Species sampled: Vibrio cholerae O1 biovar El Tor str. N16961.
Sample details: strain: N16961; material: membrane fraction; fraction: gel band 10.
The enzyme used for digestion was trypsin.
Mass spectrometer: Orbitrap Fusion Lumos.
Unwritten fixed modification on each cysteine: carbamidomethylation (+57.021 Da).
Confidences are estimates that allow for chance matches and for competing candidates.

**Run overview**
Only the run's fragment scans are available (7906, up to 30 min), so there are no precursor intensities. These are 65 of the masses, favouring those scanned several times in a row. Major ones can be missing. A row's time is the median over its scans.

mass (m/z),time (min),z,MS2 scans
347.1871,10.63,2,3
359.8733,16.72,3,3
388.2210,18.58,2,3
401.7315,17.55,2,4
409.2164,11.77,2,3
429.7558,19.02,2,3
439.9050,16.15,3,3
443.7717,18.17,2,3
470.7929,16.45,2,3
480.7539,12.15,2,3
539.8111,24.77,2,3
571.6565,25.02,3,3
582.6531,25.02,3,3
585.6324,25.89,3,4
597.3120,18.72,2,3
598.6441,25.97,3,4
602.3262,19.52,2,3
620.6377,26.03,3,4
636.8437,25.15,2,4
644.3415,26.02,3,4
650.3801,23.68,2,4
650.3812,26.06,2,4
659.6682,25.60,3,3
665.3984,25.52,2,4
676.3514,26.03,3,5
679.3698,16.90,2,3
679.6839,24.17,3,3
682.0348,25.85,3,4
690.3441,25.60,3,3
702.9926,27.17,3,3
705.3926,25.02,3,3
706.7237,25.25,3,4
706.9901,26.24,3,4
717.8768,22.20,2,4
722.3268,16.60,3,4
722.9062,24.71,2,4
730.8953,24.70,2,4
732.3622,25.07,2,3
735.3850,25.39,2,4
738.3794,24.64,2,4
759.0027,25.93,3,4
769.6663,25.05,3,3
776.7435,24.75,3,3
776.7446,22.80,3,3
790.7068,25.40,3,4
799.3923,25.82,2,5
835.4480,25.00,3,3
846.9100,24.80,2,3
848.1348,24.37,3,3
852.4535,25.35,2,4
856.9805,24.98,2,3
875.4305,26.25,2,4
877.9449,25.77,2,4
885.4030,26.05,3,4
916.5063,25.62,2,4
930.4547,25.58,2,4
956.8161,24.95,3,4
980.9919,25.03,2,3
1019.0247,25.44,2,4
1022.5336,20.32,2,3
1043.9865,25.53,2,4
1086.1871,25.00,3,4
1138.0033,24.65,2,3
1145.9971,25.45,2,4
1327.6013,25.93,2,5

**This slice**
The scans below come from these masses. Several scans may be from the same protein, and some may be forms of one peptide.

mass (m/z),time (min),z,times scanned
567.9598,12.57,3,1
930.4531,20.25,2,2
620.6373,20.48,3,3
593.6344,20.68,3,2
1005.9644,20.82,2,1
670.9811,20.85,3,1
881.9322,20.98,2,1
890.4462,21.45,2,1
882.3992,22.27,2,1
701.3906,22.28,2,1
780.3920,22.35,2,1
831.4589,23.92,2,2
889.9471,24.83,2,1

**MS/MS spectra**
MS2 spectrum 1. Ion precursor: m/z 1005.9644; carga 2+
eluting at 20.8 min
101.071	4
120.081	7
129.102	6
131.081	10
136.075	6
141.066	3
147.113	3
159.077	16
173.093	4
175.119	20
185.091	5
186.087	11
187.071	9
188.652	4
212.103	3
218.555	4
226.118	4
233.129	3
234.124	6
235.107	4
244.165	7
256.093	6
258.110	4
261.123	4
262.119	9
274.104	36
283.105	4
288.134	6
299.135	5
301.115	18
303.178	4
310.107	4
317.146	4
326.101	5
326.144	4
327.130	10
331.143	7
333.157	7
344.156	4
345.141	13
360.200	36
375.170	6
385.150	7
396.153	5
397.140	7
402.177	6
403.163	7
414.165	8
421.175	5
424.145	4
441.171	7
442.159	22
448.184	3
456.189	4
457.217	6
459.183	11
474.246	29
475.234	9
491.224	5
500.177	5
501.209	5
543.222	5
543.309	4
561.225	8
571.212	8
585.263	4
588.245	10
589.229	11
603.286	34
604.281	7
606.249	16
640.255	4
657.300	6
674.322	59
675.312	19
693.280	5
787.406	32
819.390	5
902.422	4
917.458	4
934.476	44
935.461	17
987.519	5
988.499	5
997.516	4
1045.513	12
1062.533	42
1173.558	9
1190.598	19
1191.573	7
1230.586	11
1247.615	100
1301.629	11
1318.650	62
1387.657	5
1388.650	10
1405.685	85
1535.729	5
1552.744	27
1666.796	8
Candidates:
#1 SADANFSAGQQFLAENGQR 99%
Fragment annotation: 101.071 Imm-Q, 120.081 Imm-F, 131.081 a(2)+, 141.066 b(2)-H2O+, 159.077 b(2)+, 175.119 y(1)+, 186.087 int. AN, 187.071 int. AD, 234.124 int. NF-CO, 235.107 int. FS, 256.093 b(3)-H2O+, 258.110 int. ADA, 262.119 int. NF, 274.104 b(3)+, 301.115 int. DAN, 303.178 y(2)+, 317.146 a(4)+, 327.130 b(4)-H2O+, 333.157 int. ANF, 344.156 int. SAGQ, 345.141 b(4)+, 360.200 y(3)+, 441.171 b(5)-H2O+, 442.159 b(5)-NH3+, 448.184 int. DANF, 457.217 y(4)-NH3+, 459.183 b(5)+, 474.246 y(4)+, 588.245 b(6)-H2O+, 589.229 b(6)-NH3+, 603.286 y(5)+, 606.249 b(6)+, 657.300 y(6)-NH3+, 674.322 y(6)+, 693.280 b(7)+, 787.406 y(7)+, 917.458 y(8)-NH3+, 934.476 y(8)+, 1045.513 y(9)-NH3+, 1062.533 y(9)+, 1173.558 y(10)-NH3+, 1190.598 y(10)+, 1230.586 y(11)-NH3+, 1247.615 y(11)+, 1301.629 y(12)-NH3+, 1318.650 y(12)+, 1388.650 y(13)-NH3+, 1405.685 y(13)+, 1535.729 y(14)-NH3+, 1552.744 y(14)+, 1666.796 y(15)+

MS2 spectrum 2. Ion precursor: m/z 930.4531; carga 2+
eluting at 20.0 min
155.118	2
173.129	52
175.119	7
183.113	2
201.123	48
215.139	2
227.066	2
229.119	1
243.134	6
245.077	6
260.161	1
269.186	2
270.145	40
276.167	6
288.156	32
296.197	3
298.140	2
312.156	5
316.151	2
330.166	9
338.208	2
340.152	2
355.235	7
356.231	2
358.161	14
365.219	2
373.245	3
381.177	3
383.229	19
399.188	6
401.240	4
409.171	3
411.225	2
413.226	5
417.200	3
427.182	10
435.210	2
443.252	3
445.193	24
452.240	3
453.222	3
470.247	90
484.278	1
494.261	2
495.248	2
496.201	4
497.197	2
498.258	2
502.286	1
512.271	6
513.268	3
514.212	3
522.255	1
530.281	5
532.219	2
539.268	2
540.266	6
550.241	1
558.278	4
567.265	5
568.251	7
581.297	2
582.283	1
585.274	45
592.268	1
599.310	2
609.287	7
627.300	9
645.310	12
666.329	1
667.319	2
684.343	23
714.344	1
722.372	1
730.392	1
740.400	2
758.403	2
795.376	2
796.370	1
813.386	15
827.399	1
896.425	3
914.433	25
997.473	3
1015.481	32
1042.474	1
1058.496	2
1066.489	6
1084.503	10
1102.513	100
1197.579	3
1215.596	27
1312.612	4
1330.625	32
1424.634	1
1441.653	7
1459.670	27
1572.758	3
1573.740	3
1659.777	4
Candidates:
#1 SLSIEDISTTEVDGHTR 99%
Fragment annotation: 173.129 a(2)+, 175.119 y(1)+, 183.113 b(2)-H2O+, 201.123 b(2)+, 215.139 int. IE-CO, 227.066 int. ED-H2O, 229.119 int. DI, 243.134 int. IE, 245.077 int. ED, 260.161 a(3)+, 270.145 b(3)-H2O+, 276.167 y(2)+, 288.156 b(3)+, 298.140 int. DIS-H2O, 312.156 int. SIE-H2O, 316.151 int. DIS, 330.166 int. SIE, 340.152 int. IED-H2O, 358.161 int. IED, 373.245 a(4)+, 383.229 b(4)-H2O+, 401.240 b(4)+, 413.226 y(3)+, 417.200 int. DIST, 443.252 int. LSIE, 445.193 int. SIED, 452.240 y(4)-H2O+, 453.222 y(4)-NH3+, 470.247 y(4)+, 502.286 a(5)+, 512.271 b(5)-H2O+, 530.281 b(5)+, 567.265 y(5)-H2O+, 568.251 y(5)-NH3+, 585.274 y(5)+, 627.300 b(6)-H2O+, 645.310 b(6)+, 666.329 y(6)-H2O+, 667.319 y(6)-NH3+, 684.343 y(6)+, 795.376 y(7)-H2O+, 813.386 y(7)+, 896.425 y(8)-H2O+, 914.433 y(8)+, 997.473 y(9)-H2O+, 1015.481 y(9)+, 1084.503 y(10)-H2O+, 1102.513 y(10)+, 1197.579 y(11)-H2O+, 1215.596 y(11)+, 1312.612 y(12)-H2O+, 1330.625 y(12)+, 1441.653 y(13)-H2O+, 1459.670 y(13)+, 1572.758 y(14)+, 1659.777 y(15)+

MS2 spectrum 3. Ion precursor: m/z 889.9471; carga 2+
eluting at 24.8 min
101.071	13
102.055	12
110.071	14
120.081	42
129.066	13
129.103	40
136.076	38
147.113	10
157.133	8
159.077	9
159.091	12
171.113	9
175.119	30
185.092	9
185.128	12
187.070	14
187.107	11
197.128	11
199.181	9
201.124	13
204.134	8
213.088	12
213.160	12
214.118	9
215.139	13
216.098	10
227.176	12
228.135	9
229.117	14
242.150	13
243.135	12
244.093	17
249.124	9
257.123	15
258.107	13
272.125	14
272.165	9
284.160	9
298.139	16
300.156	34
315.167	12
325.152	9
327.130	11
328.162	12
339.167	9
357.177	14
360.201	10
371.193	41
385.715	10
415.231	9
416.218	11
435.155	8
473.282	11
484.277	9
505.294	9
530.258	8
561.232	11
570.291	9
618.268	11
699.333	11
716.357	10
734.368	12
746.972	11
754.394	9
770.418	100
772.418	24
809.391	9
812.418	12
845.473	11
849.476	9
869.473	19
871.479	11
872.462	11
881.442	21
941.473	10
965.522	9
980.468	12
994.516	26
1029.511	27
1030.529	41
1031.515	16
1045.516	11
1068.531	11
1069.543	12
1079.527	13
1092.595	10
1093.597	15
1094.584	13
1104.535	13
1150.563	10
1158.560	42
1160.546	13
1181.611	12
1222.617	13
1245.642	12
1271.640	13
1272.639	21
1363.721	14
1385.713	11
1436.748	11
Candidates:
#1 VDGASQQVLFNDSALSK 90%
Fragment annotation: 101.071 Imm-Q, 120.081 Imm-F, 129.103 y(1)-H2O+, 147.113 y(1)+, 187.107 a(2)+, 272.125 b(3)+, 325.152 b(4)-H2O+, 505.294 y(5)+, 716.357 y(7)-H2O+, 734.368 y(7)+, 754.394 y(14)++, 881.442 y(8)+, 994.516 y(9)+, 1045.516 b(10)+, 1093.597 y(10)+, 1436.748 y(13)+

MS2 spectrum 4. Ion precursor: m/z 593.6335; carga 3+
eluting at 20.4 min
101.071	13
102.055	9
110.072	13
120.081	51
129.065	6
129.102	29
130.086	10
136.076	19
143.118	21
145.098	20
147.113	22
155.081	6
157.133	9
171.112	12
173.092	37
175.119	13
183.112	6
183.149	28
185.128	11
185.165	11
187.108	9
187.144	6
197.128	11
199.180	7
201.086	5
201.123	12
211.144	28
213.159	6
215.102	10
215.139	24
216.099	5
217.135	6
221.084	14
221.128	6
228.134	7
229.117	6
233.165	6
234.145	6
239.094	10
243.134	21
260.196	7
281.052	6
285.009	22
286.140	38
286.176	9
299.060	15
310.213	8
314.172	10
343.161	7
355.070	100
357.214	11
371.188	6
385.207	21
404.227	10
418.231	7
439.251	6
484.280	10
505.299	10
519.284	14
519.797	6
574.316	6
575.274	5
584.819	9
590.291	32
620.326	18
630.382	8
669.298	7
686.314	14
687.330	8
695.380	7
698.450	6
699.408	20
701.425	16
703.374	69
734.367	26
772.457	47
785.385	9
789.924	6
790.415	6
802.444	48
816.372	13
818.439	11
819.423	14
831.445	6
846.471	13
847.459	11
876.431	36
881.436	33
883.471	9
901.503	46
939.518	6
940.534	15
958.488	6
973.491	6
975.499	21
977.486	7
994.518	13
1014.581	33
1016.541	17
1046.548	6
The same neutral mass as scan 3, at another charge, but 4 min earlier. Recurring here: that scan's y(1)+, y(5)+, y(7)+, y(8)+ and y(9)+.
Candidates:
#1 VDGASQQVLFNDSALSK 99%
Fragment annotation: 101.071 Imm-Q, 120.081 Imm-F, 129.102 y(1)-H2O+, 130.086 y(1)-NH3+, 147.113 y(1)+, 187.108 a(2)+, 201.123 y(4)-NH3++, 215.102 b(2)+, 234.145 y(2)+, 343.161 b(4)+, 505.299 y(5)+, 620.326 y(6)+, 686.314 b(7)+, 734.367 y(7)+, 785.385 b(8)+, 881.436 y(8)+, 977.486 y(9)-NH3+, 994.518 y(9)+
Likely co-fragmented peptide: TALEAAQLELK (2+), giving 173.092 b(2)+, 260.196 y(2)+, 286.176 b(3)+, 630.382 y(5)+, 701.425 y(6)+, 772.457 y(7)+, 901.503 y(8)+, 1014.581 y(9)+

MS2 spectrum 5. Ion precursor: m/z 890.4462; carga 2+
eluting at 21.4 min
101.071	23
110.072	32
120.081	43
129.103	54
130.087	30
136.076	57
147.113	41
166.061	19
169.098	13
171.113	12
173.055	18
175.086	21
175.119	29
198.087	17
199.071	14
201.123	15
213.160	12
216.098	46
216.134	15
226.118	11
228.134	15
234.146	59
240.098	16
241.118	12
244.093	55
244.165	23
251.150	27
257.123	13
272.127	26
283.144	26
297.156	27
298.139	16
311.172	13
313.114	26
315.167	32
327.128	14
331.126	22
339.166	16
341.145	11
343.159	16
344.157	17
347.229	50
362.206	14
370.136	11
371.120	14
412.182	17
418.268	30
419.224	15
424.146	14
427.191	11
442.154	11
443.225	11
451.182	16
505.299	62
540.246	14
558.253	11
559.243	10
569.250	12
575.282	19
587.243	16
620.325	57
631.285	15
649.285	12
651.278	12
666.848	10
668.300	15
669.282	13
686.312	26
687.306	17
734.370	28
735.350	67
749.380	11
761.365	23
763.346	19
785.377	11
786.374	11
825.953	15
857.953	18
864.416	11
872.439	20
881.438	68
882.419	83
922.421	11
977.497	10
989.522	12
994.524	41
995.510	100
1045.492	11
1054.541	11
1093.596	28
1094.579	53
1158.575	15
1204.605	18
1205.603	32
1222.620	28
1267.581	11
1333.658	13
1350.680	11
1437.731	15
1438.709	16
Against scan 3, the neutral mass is about 1.00 Da heavier. Shared peaks include scan 3's b(3)+, y(1)+ and y(5)+. Moved by the same mass: that scan's y(7)+ to 735.350, y(8)+ to 882.419, y(9)+ to 995.510, y(10)+ to 1094.579, y(13)+ to 1437.731.
Candidates:
#1 VDGASQQVLFN[Deamidated]DSALSK 98%
Fragment annotation: 101.071 Imm-Q, 120.081 Imm-F, 129.103 y(1)-H2O+, 130.087 y(1)-NH3+, 147.113 y(1)+, 173.055 int. DG, 198.087 int. SQ-H2O, 201.123 int. LS, 213.160 int. VL, 216.098 int. SQ, 216.134 y(2)-H2O+, 228.134 int. QV, 234.146 y(2)+, 244.093 int. DGA, 257.123 int. QQ, 272.127 b(3)+, 315.167 a(4)+, 331.126 int. DGAS, 343.159 b(4)+, 344.157 int. SQQ, 347.229 y(3)+, 412.182 b(5)-H2O+, 418.268 y(4)+, 443.225 int. SQQV, 505.299 y(5)+, 540.246 b(6)-H2O+, 558.253 b(6)+, 620.325 y(6)+, 666.848 y(12)-H2O++, 668.300 b(7)-H2O+, 669.282 b(7)-NH3+, 686.312 b(7)+, 735.350 y(7)+, 785.377 b(8)+, 786.374 b(8)+ isotope, 864.416 y(8)-H2O+, 881.438 precursor-H2O++, 882.419 y(8)+, 977.497 y(9)-H2O+, 995.510 y(9)+, 1094.579 y(10)+, 1204.605 y(11)-H2O+, 1205.603 y(11)-NH3+, 1222.620 y(11)+, 1333.658 y(12)-NH3+, 1350.680 y(12)+, 1437.731 y(13)+

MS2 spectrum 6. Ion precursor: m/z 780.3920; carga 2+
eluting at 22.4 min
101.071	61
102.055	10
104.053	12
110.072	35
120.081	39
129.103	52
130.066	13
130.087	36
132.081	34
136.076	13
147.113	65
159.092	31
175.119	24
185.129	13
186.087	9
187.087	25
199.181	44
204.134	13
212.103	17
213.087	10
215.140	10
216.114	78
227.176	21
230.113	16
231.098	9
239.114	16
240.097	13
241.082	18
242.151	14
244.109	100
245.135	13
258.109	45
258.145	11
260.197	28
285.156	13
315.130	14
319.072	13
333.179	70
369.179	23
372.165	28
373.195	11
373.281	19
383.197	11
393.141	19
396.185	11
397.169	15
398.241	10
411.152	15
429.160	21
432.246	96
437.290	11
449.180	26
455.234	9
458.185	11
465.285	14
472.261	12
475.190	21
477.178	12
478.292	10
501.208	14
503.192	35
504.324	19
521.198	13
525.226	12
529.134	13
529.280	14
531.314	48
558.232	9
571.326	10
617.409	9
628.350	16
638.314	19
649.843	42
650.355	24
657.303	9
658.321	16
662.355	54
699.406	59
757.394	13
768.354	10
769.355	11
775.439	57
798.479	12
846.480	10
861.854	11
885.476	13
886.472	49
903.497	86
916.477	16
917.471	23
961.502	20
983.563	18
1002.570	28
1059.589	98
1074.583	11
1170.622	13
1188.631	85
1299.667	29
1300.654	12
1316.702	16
Candidates:
#1 GWQEGVQLMVVGEK 90%
Fragment annotation: 101.071 Imm-Q, 102.055 Imm-E, 104.053 Imm-M, 129.103 y(1)-H2O+, 130.087 y(1)-NH3+, 147.113 y(1)+, 159.092 Imm-W, 216.114 a(2)+, 230.113 int. QE-CO, 240.097 int. QE-H2O, 242.151 int. QL, 244.109 b(2)+, 258.109 int. QE, 258.145 y(2)-H2O+, 285.156 int. GVQ, 315.130 int. QEG, 333.179 y(3)+, 372.165 b(3)+, 398.241 int. GVQL, 432.246 y(4)+, 472.261 int. VQLM, 501.208 b(4)+, 531.314 y(5)+, 558.232 b(5)+, 649.843 y(12)-H2O++, 657.303 b(6)+, 662.355 y(6)+, 775.439 y(7)+, 886.472 y(8)-NH3+, 903.497 y(8)+, 1002.570 y(9)+, 1059.589 y(10)+, 1170.622 y(11)-H2O+, 1188.631 y(11)+, 1299.667 y(12)-NH3+, 1316.702 y(12)+

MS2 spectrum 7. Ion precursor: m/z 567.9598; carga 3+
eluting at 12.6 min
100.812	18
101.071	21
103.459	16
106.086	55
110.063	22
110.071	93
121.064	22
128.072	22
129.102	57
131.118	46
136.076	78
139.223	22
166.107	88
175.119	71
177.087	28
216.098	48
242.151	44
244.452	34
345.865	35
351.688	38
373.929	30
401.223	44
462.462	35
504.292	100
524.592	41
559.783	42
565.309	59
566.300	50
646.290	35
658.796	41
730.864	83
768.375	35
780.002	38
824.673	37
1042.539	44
Candidates:
#1 LQSNQKSDVHVQYR 90%
Fragment annotation: 101.071 Imm-Q, 110.071 Imm-H, 136.076 Imm-Y, 175.119 y(1)+, 242.151 b(2)+, 351.688 y(5)++, 401.223 y(6)++, 565.309 y(4)+, 566.300 y(9)++, 730.864 y(12)++

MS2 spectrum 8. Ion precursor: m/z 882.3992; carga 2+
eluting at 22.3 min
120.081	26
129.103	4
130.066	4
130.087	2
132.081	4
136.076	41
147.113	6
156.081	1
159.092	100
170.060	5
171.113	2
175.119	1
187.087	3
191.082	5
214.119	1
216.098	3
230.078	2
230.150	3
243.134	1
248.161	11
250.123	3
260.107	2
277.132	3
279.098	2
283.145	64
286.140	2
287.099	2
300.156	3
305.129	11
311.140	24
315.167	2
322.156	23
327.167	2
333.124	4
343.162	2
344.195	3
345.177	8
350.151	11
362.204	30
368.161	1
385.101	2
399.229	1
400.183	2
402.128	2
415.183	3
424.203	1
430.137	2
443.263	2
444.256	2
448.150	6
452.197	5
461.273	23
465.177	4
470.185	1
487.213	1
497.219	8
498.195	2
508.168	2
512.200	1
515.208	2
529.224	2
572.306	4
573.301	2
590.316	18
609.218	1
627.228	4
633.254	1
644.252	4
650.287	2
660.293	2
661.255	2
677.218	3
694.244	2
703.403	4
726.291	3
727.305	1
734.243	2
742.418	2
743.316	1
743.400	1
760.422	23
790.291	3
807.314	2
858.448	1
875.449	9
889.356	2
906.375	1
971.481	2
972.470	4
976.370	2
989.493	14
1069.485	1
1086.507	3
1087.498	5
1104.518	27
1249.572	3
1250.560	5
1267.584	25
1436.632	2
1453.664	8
Candidates:
#1 FYWYDNDGLEVNTK 99%
Fragment annotation: 120.081 Imm-F, 129.103 y(1)-H2O+, 130.087 y(1)-NH3+, 136.076 Imm-Y, 147.113 y(1)+, 159.092 Imm-W, 171.113 int. GL, 214.119 int. VN, 216.098 int. NT, 230.078 int. DN, 230.150 y(2)-H2O+, 243.134 int. LE, 248.161 y(2)+, 279.098 int. YD, 283.145 a(2)+, 286.140 int. DGL, 287.099 int. NDG, 300.156 int. GLE, 311.140 b(2)+, 315.167 int. VNT, 322.156 int. YW-CO, 343.162 int. EVN, 344.195 y(3)-H2O+, 345.177 y(3)-NH3+, 350.151 int. YW, 362.204 y(3)+, 400.183 int. NDGL, 402.128 int. DNDG, 415.183 int. DGLE, 443.263 y(4)-H2O+, 461.273 y(4)+, 465.177 int. WYD, 497.219 b(3)+, 508.168 int. YDND, 572.306 y(5)-H2O+, 590.316 y(5)+, 703.403 y(6)+, 742.418 y(7)-H2O+, 743.400 y(7)-NH3+, 760.422 y(7)+, 875.449 y(8)+, 889.356 b(6)+, 971.481 y(9)-H2O+, 972.470 y(9)-NH3+, 989.493 y(9)+, 1086.507 y(10)-H2O+, 1087.498 y(10)-NH3+, 1104.518 y(10)+, 1249.572 y(11)-H2O+, 1250.560 y(11)-NH3+, 1267.584 y(11)+, 1436.632 y(12)-NH3+, 1453.664 y(12)+

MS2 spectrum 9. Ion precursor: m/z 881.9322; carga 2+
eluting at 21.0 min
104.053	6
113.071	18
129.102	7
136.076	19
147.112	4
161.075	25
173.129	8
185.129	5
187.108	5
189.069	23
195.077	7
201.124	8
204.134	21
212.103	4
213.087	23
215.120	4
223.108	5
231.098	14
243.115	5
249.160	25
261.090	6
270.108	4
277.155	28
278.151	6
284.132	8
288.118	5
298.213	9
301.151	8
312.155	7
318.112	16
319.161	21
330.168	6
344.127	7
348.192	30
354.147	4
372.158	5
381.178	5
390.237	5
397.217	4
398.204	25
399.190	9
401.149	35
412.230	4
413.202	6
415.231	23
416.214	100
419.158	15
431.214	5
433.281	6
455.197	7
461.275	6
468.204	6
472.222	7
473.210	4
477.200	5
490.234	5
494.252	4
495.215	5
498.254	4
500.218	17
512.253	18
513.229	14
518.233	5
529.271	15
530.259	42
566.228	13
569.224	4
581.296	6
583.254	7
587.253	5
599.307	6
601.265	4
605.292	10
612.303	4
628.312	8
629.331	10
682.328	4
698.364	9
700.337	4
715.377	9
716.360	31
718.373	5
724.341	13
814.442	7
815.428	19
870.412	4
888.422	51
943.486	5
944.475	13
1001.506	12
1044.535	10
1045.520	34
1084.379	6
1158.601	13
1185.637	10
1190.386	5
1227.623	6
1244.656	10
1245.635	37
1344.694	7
Candidates:
#1 GMETVSLTEVSVNPN[Deamidated]GK 98%
Fragment annotation: 104.053 Imm-M, 129.102 y(1)-H2O+, 147.112 y(1)+, 161.075 a(2)+, 173.129 int. TV-CO, 187.108 y(2)-NH3+, 189.069 b(2)+, 201.124 int. TV, 204.134 y(2)+, 212.103 int. NP, 213.087 int. PN[Deamidated], 231.098 int. ET, 261.090 int. ME, 270.108 int. PN[Deamidated]G, 301.151 y(3)-H2O+, 312.155 int. ETV-H2O, 318.112 b(3)+, 319.161 y(3)+, 330.168 int. ETV, 398.204 y(4)-H2O+, 399.190 y(4)-NH3+, 401.149 b(4)-H2O+, 416.214 y(4)+, 419.158 b(4)+, 431.214 int. SLTE, 490.234 a(5)+, 500.218 b(5)-H2O+, 513.229 y(5)-NH3+, 518.233 b(5)+, 530.259 y(5)+, 587.253 b(6)-H2O+, 612.303 y(6)-NH3+, 629.331 y(6)+, 700.337 b(7)-H2O+, 716.360 y(7)+, 815.428 y(8)+, 944.475 y(9)+, 1045.520 y(10)+, 1158.601 y(11)+, 1227.623 y(12)-H2O+, 1245.635 y(12)+, 1344.694 y(13)+

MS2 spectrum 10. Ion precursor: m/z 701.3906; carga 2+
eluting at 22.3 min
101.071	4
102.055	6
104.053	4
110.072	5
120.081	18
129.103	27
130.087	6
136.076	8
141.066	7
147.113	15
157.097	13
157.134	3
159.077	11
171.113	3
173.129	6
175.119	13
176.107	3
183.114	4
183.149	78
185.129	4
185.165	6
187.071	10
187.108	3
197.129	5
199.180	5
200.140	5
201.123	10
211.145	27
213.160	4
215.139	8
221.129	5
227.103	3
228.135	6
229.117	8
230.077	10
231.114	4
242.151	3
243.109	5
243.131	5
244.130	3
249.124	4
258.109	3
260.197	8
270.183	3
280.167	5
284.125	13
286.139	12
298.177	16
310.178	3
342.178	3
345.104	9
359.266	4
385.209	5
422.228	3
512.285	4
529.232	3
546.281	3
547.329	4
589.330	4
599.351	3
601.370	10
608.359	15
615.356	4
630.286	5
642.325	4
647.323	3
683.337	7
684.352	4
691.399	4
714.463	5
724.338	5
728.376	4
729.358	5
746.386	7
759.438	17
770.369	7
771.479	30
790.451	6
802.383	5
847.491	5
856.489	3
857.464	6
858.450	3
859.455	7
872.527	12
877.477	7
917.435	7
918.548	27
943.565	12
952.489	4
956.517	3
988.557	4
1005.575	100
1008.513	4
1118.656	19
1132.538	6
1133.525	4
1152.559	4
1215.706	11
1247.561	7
Candidates:
#1 GEPISFGLNQVIK 99%
Fragment annotation: 101.071 Imm-Q, 102.055 Imm-E, 120.081 Imm-F, 129.103 y(1)-H2O+, 130.087 y(1)-NH3+, 147.113 y(1)+, 159.077 a(2)+, 187.071 b(2)+, 260.197 y(2)+, 280.167 int. PIS-H2O, 284.125 b(3)+, 298.177 int. PIS, 342.178 int. NQV, 359.266 y(3)+, 599.351 y(11)-H2O++, 601.370 y(5)+, 608.359 y(11)++, 615.356 int. PISFGL, 714.463 y(6)+, 771.479 y(7)+, 918.548 y(8)+, 988.557 y(9)-NH3+, 1005.575 y(9)+, 1118.656 y(10)+, 1215.706 y(11)+
Likely co-fragmented peptide: GVEVIGVSIDSQFSHNAWR (3+), giving 157.097 b(2)+, 175.119 y(1)+, 286.139 b(3)+, 385.209 b(4)+, 546.281 y(4)+, 683.337 y(5)+, 770.369 y(6)+, 917.435 y(7)+, 1132.538 y(9)+, 1247.561 y(10)+

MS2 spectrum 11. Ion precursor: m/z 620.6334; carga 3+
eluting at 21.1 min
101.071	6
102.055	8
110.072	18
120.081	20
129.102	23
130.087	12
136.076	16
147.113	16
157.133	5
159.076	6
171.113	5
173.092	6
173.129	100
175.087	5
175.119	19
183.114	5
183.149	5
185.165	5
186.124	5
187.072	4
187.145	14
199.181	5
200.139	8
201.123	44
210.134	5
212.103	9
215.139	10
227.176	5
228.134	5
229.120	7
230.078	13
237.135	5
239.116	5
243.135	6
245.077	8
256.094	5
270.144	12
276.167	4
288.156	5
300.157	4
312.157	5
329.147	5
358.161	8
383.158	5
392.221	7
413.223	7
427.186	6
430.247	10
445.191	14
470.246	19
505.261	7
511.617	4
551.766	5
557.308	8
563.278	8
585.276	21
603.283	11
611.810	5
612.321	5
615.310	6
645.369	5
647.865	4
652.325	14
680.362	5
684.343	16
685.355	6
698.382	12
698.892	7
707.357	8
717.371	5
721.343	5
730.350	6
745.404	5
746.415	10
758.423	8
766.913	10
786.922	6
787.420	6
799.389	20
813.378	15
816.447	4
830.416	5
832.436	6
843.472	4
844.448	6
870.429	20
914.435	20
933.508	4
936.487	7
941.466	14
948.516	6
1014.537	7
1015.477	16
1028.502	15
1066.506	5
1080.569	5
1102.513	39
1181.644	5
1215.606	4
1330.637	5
Same neutral mass as scan 2, at another charge. Shared peaks include that scan's y(5)+, y(6)+, y(7)+, y(8)+, y(9)+, y(10)+, y(11)+ and y(12)+.
Candidates:
#1 SLSIEDISTTEVDGHTR 90%
Fragment annotation: 102.055 Imm-E, 110.072 Imm-H, 173.129 a(2)+, 175.119 y(1)+, 183.114 b(2)-H2O+, 201.123 b(2)+, 270.144 b(3)-H2O+, 276.167 y(2)+, 288.156 b(3)+, 358.161 int. IED, 413.223 y(3)+, 445.191 int. SIED, 470.246 y(4)+, 551.766 y(10)++, 585.276 y(5)+, 684.343 y(6)+, 721.343 y(13)-H2O++, 730.350 y(13)++, 813.378 y(7)+, 914.435 y(8)+, 1015.477 y(9)+, 1102.513 y(10)+, 1215.606 y(11)+, 1330.637 y(12)+

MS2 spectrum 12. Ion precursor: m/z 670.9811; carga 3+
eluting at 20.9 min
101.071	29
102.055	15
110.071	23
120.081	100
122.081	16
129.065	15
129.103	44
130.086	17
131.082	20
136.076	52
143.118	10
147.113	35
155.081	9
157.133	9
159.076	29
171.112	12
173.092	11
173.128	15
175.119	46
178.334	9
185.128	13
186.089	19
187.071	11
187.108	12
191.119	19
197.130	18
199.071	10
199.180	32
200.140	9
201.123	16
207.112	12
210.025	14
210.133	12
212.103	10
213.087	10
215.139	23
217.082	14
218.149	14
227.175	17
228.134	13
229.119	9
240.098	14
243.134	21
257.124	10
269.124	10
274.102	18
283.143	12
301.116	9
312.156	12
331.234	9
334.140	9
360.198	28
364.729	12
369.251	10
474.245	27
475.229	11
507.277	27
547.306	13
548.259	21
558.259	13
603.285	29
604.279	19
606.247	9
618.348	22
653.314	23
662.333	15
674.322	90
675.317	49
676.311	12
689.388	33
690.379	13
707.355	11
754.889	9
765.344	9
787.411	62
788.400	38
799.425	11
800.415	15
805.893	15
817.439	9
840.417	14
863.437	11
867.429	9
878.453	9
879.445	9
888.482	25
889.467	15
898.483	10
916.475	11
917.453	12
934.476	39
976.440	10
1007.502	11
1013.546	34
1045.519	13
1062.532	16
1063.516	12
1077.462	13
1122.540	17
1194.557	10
The same neutral mass as scan 1, at another charge and at about the same time. Recurring here: that scan's y(1)+, y(3)+, y(4)+, y(5)+, y(6)+, y(7)+, y(8)+ and y(9)+.
Candidates:
#1 SADANFSAGQQFLAENGQR 99%
Fragment annotation: 101.071 Imm-Q, 102.055 Imm-E, 120.081 Imm-F, 131.082 a(2)+, 159.076 b(2)+, 175.119 y(1)+, 257.124 int. AGQ, 274.102 b(3)+, 301.116 int. DAN, 360.198 y(3)+, 474.245 y(4)+, 603.285 y(5)+, 606.247 b(6)+, 674.322 y(6)+, 787.411 y(7)+, 916.475 y(8)-H2O+, 917.453 y(8)-NH3+, 934.476 y(8)+, 1045.519 y(9)-NH3+, 1062.532 y(9)+, 1077.462 b(11)+

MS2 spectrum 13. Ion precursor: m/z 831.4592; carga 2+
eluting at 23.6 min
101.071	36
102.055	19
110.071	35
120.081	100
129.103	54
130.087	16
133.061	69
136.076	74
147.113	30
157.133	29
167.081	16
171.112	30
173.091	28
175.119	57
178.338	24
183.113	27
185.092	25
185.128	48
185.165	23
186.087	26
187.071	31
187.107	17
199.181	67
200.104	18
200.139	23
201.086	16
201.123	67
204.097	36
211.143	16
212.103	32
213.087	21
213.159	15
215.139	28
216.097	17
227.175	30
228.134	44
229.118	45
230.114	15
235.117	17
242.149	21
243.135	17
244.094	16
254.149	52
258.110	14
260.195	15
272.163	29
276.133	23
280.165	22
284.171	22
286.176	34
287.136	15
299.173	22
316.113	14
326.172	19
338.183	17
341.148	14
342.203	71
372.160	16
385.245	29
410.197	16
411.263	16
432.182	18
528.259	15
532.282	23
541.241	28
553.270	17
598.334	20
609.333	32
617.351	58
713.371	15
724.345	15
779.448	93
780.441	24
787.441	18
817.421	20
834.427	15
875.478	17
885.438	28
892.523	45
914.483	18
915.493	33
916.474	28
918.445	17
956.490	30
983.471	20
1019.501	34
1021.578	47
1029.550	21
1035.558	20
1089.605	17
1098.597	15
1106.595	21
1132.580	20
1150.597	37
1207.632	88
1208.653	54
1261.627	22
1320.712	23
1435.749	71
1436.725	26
Candidates:
#1 LIDLGEEIGLATVYR 99%
Fragment annotation: 102.055 Imm-E, 136.076 Imm-Y, 175.119 y(1)+, 199.181 a(2)+, 227.175 b(2)+, 242.149 int. GLA, 254.149 int. ATV-H2O, 272.163 int. ATV, 286.176 int. LAT, 316.113 int. GEE, 338.183 y(2)+, 342.203 b(3)+, 385.245 int. LATV, 609.333 y(5)+, 779.448 y(7)+, 892.523 y(8)+, 1021.578 y(9)+, 1035.558 b(10)-H2O+, 1106.595 b(11)-H2O+, 1132.580 y(10)-H2O+, 1150.597 y(10)+, 1207.632 y(11)+, 1320.712 y(12)+, 1435.749 y(13)+

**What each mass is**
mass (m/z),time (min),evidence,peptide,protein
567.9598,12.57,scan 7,LQSNQKSDVHVQYR,Lipoprotein (Q9KQV3)
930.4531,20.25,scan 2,SLSIEDISTTEVDGHTR,Lipoprotein (Q9KQV3)
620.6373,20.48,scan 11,SLSIEDISTTEVDGHTR,Lipoprotein (Q9KQV3)
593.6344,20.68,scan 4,VDGASQQVLFNDSALSK,Lipoprotein (Q9KQV3)
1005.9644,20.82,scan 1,SADANFSAGQQFLAENGQR,Peptidyl-prolyl cis-trans isomerase (Q9KLT0)
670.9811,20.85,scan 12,SADANFSAGQQFLAENGQR,Peptidyl-prolyl cis-trans isomerase (Q9KLT0)
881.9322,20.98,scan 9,GMETVSLTEVSVNPN[Deamidated]GK,Lipoprotein (Q9KQV3)
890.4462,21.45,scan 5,VDGASQQVLFN[Deamidated]DSALSK,Lipoprotein (Q9KQV3)
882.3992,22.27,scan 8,FYWYDNDGLEVNTK,Lipoprotein (Q9KQV3)
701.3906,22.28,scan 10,GEPISFGLNQVIK,Peptidyl-prolyl cis-trans isomerase (Q9KLT0)
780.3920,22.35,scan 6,GWQEGVQLMVVGEK,Peptidyl-prolyl cis-trans isomerase (Q9KLT0)
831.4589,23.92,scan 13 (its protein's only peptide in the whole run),LIDLGEEIGLATVYR,fur (rests on one peptide)
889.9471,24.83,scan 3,VDGASQQVLFNDSALSK,Lipoprotein (Q9KQV3)

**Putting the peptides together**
- Scans 1, 6, 10 and 12: 3 peptides of Peptidyl-prolyl cis-trans isomerase (VC_A0661, Q9KLT0). These scans cover residues 27-45 and 96-122 of its 157 residues.
- Scans 2, 3, 4, 5, 7, 8, 9 and 11: 5 peptides of Lipoprotein (VC_1895, Q9KQV3). These scans cover residues 26-59, 64-91 and 102-118 of its 129 residues.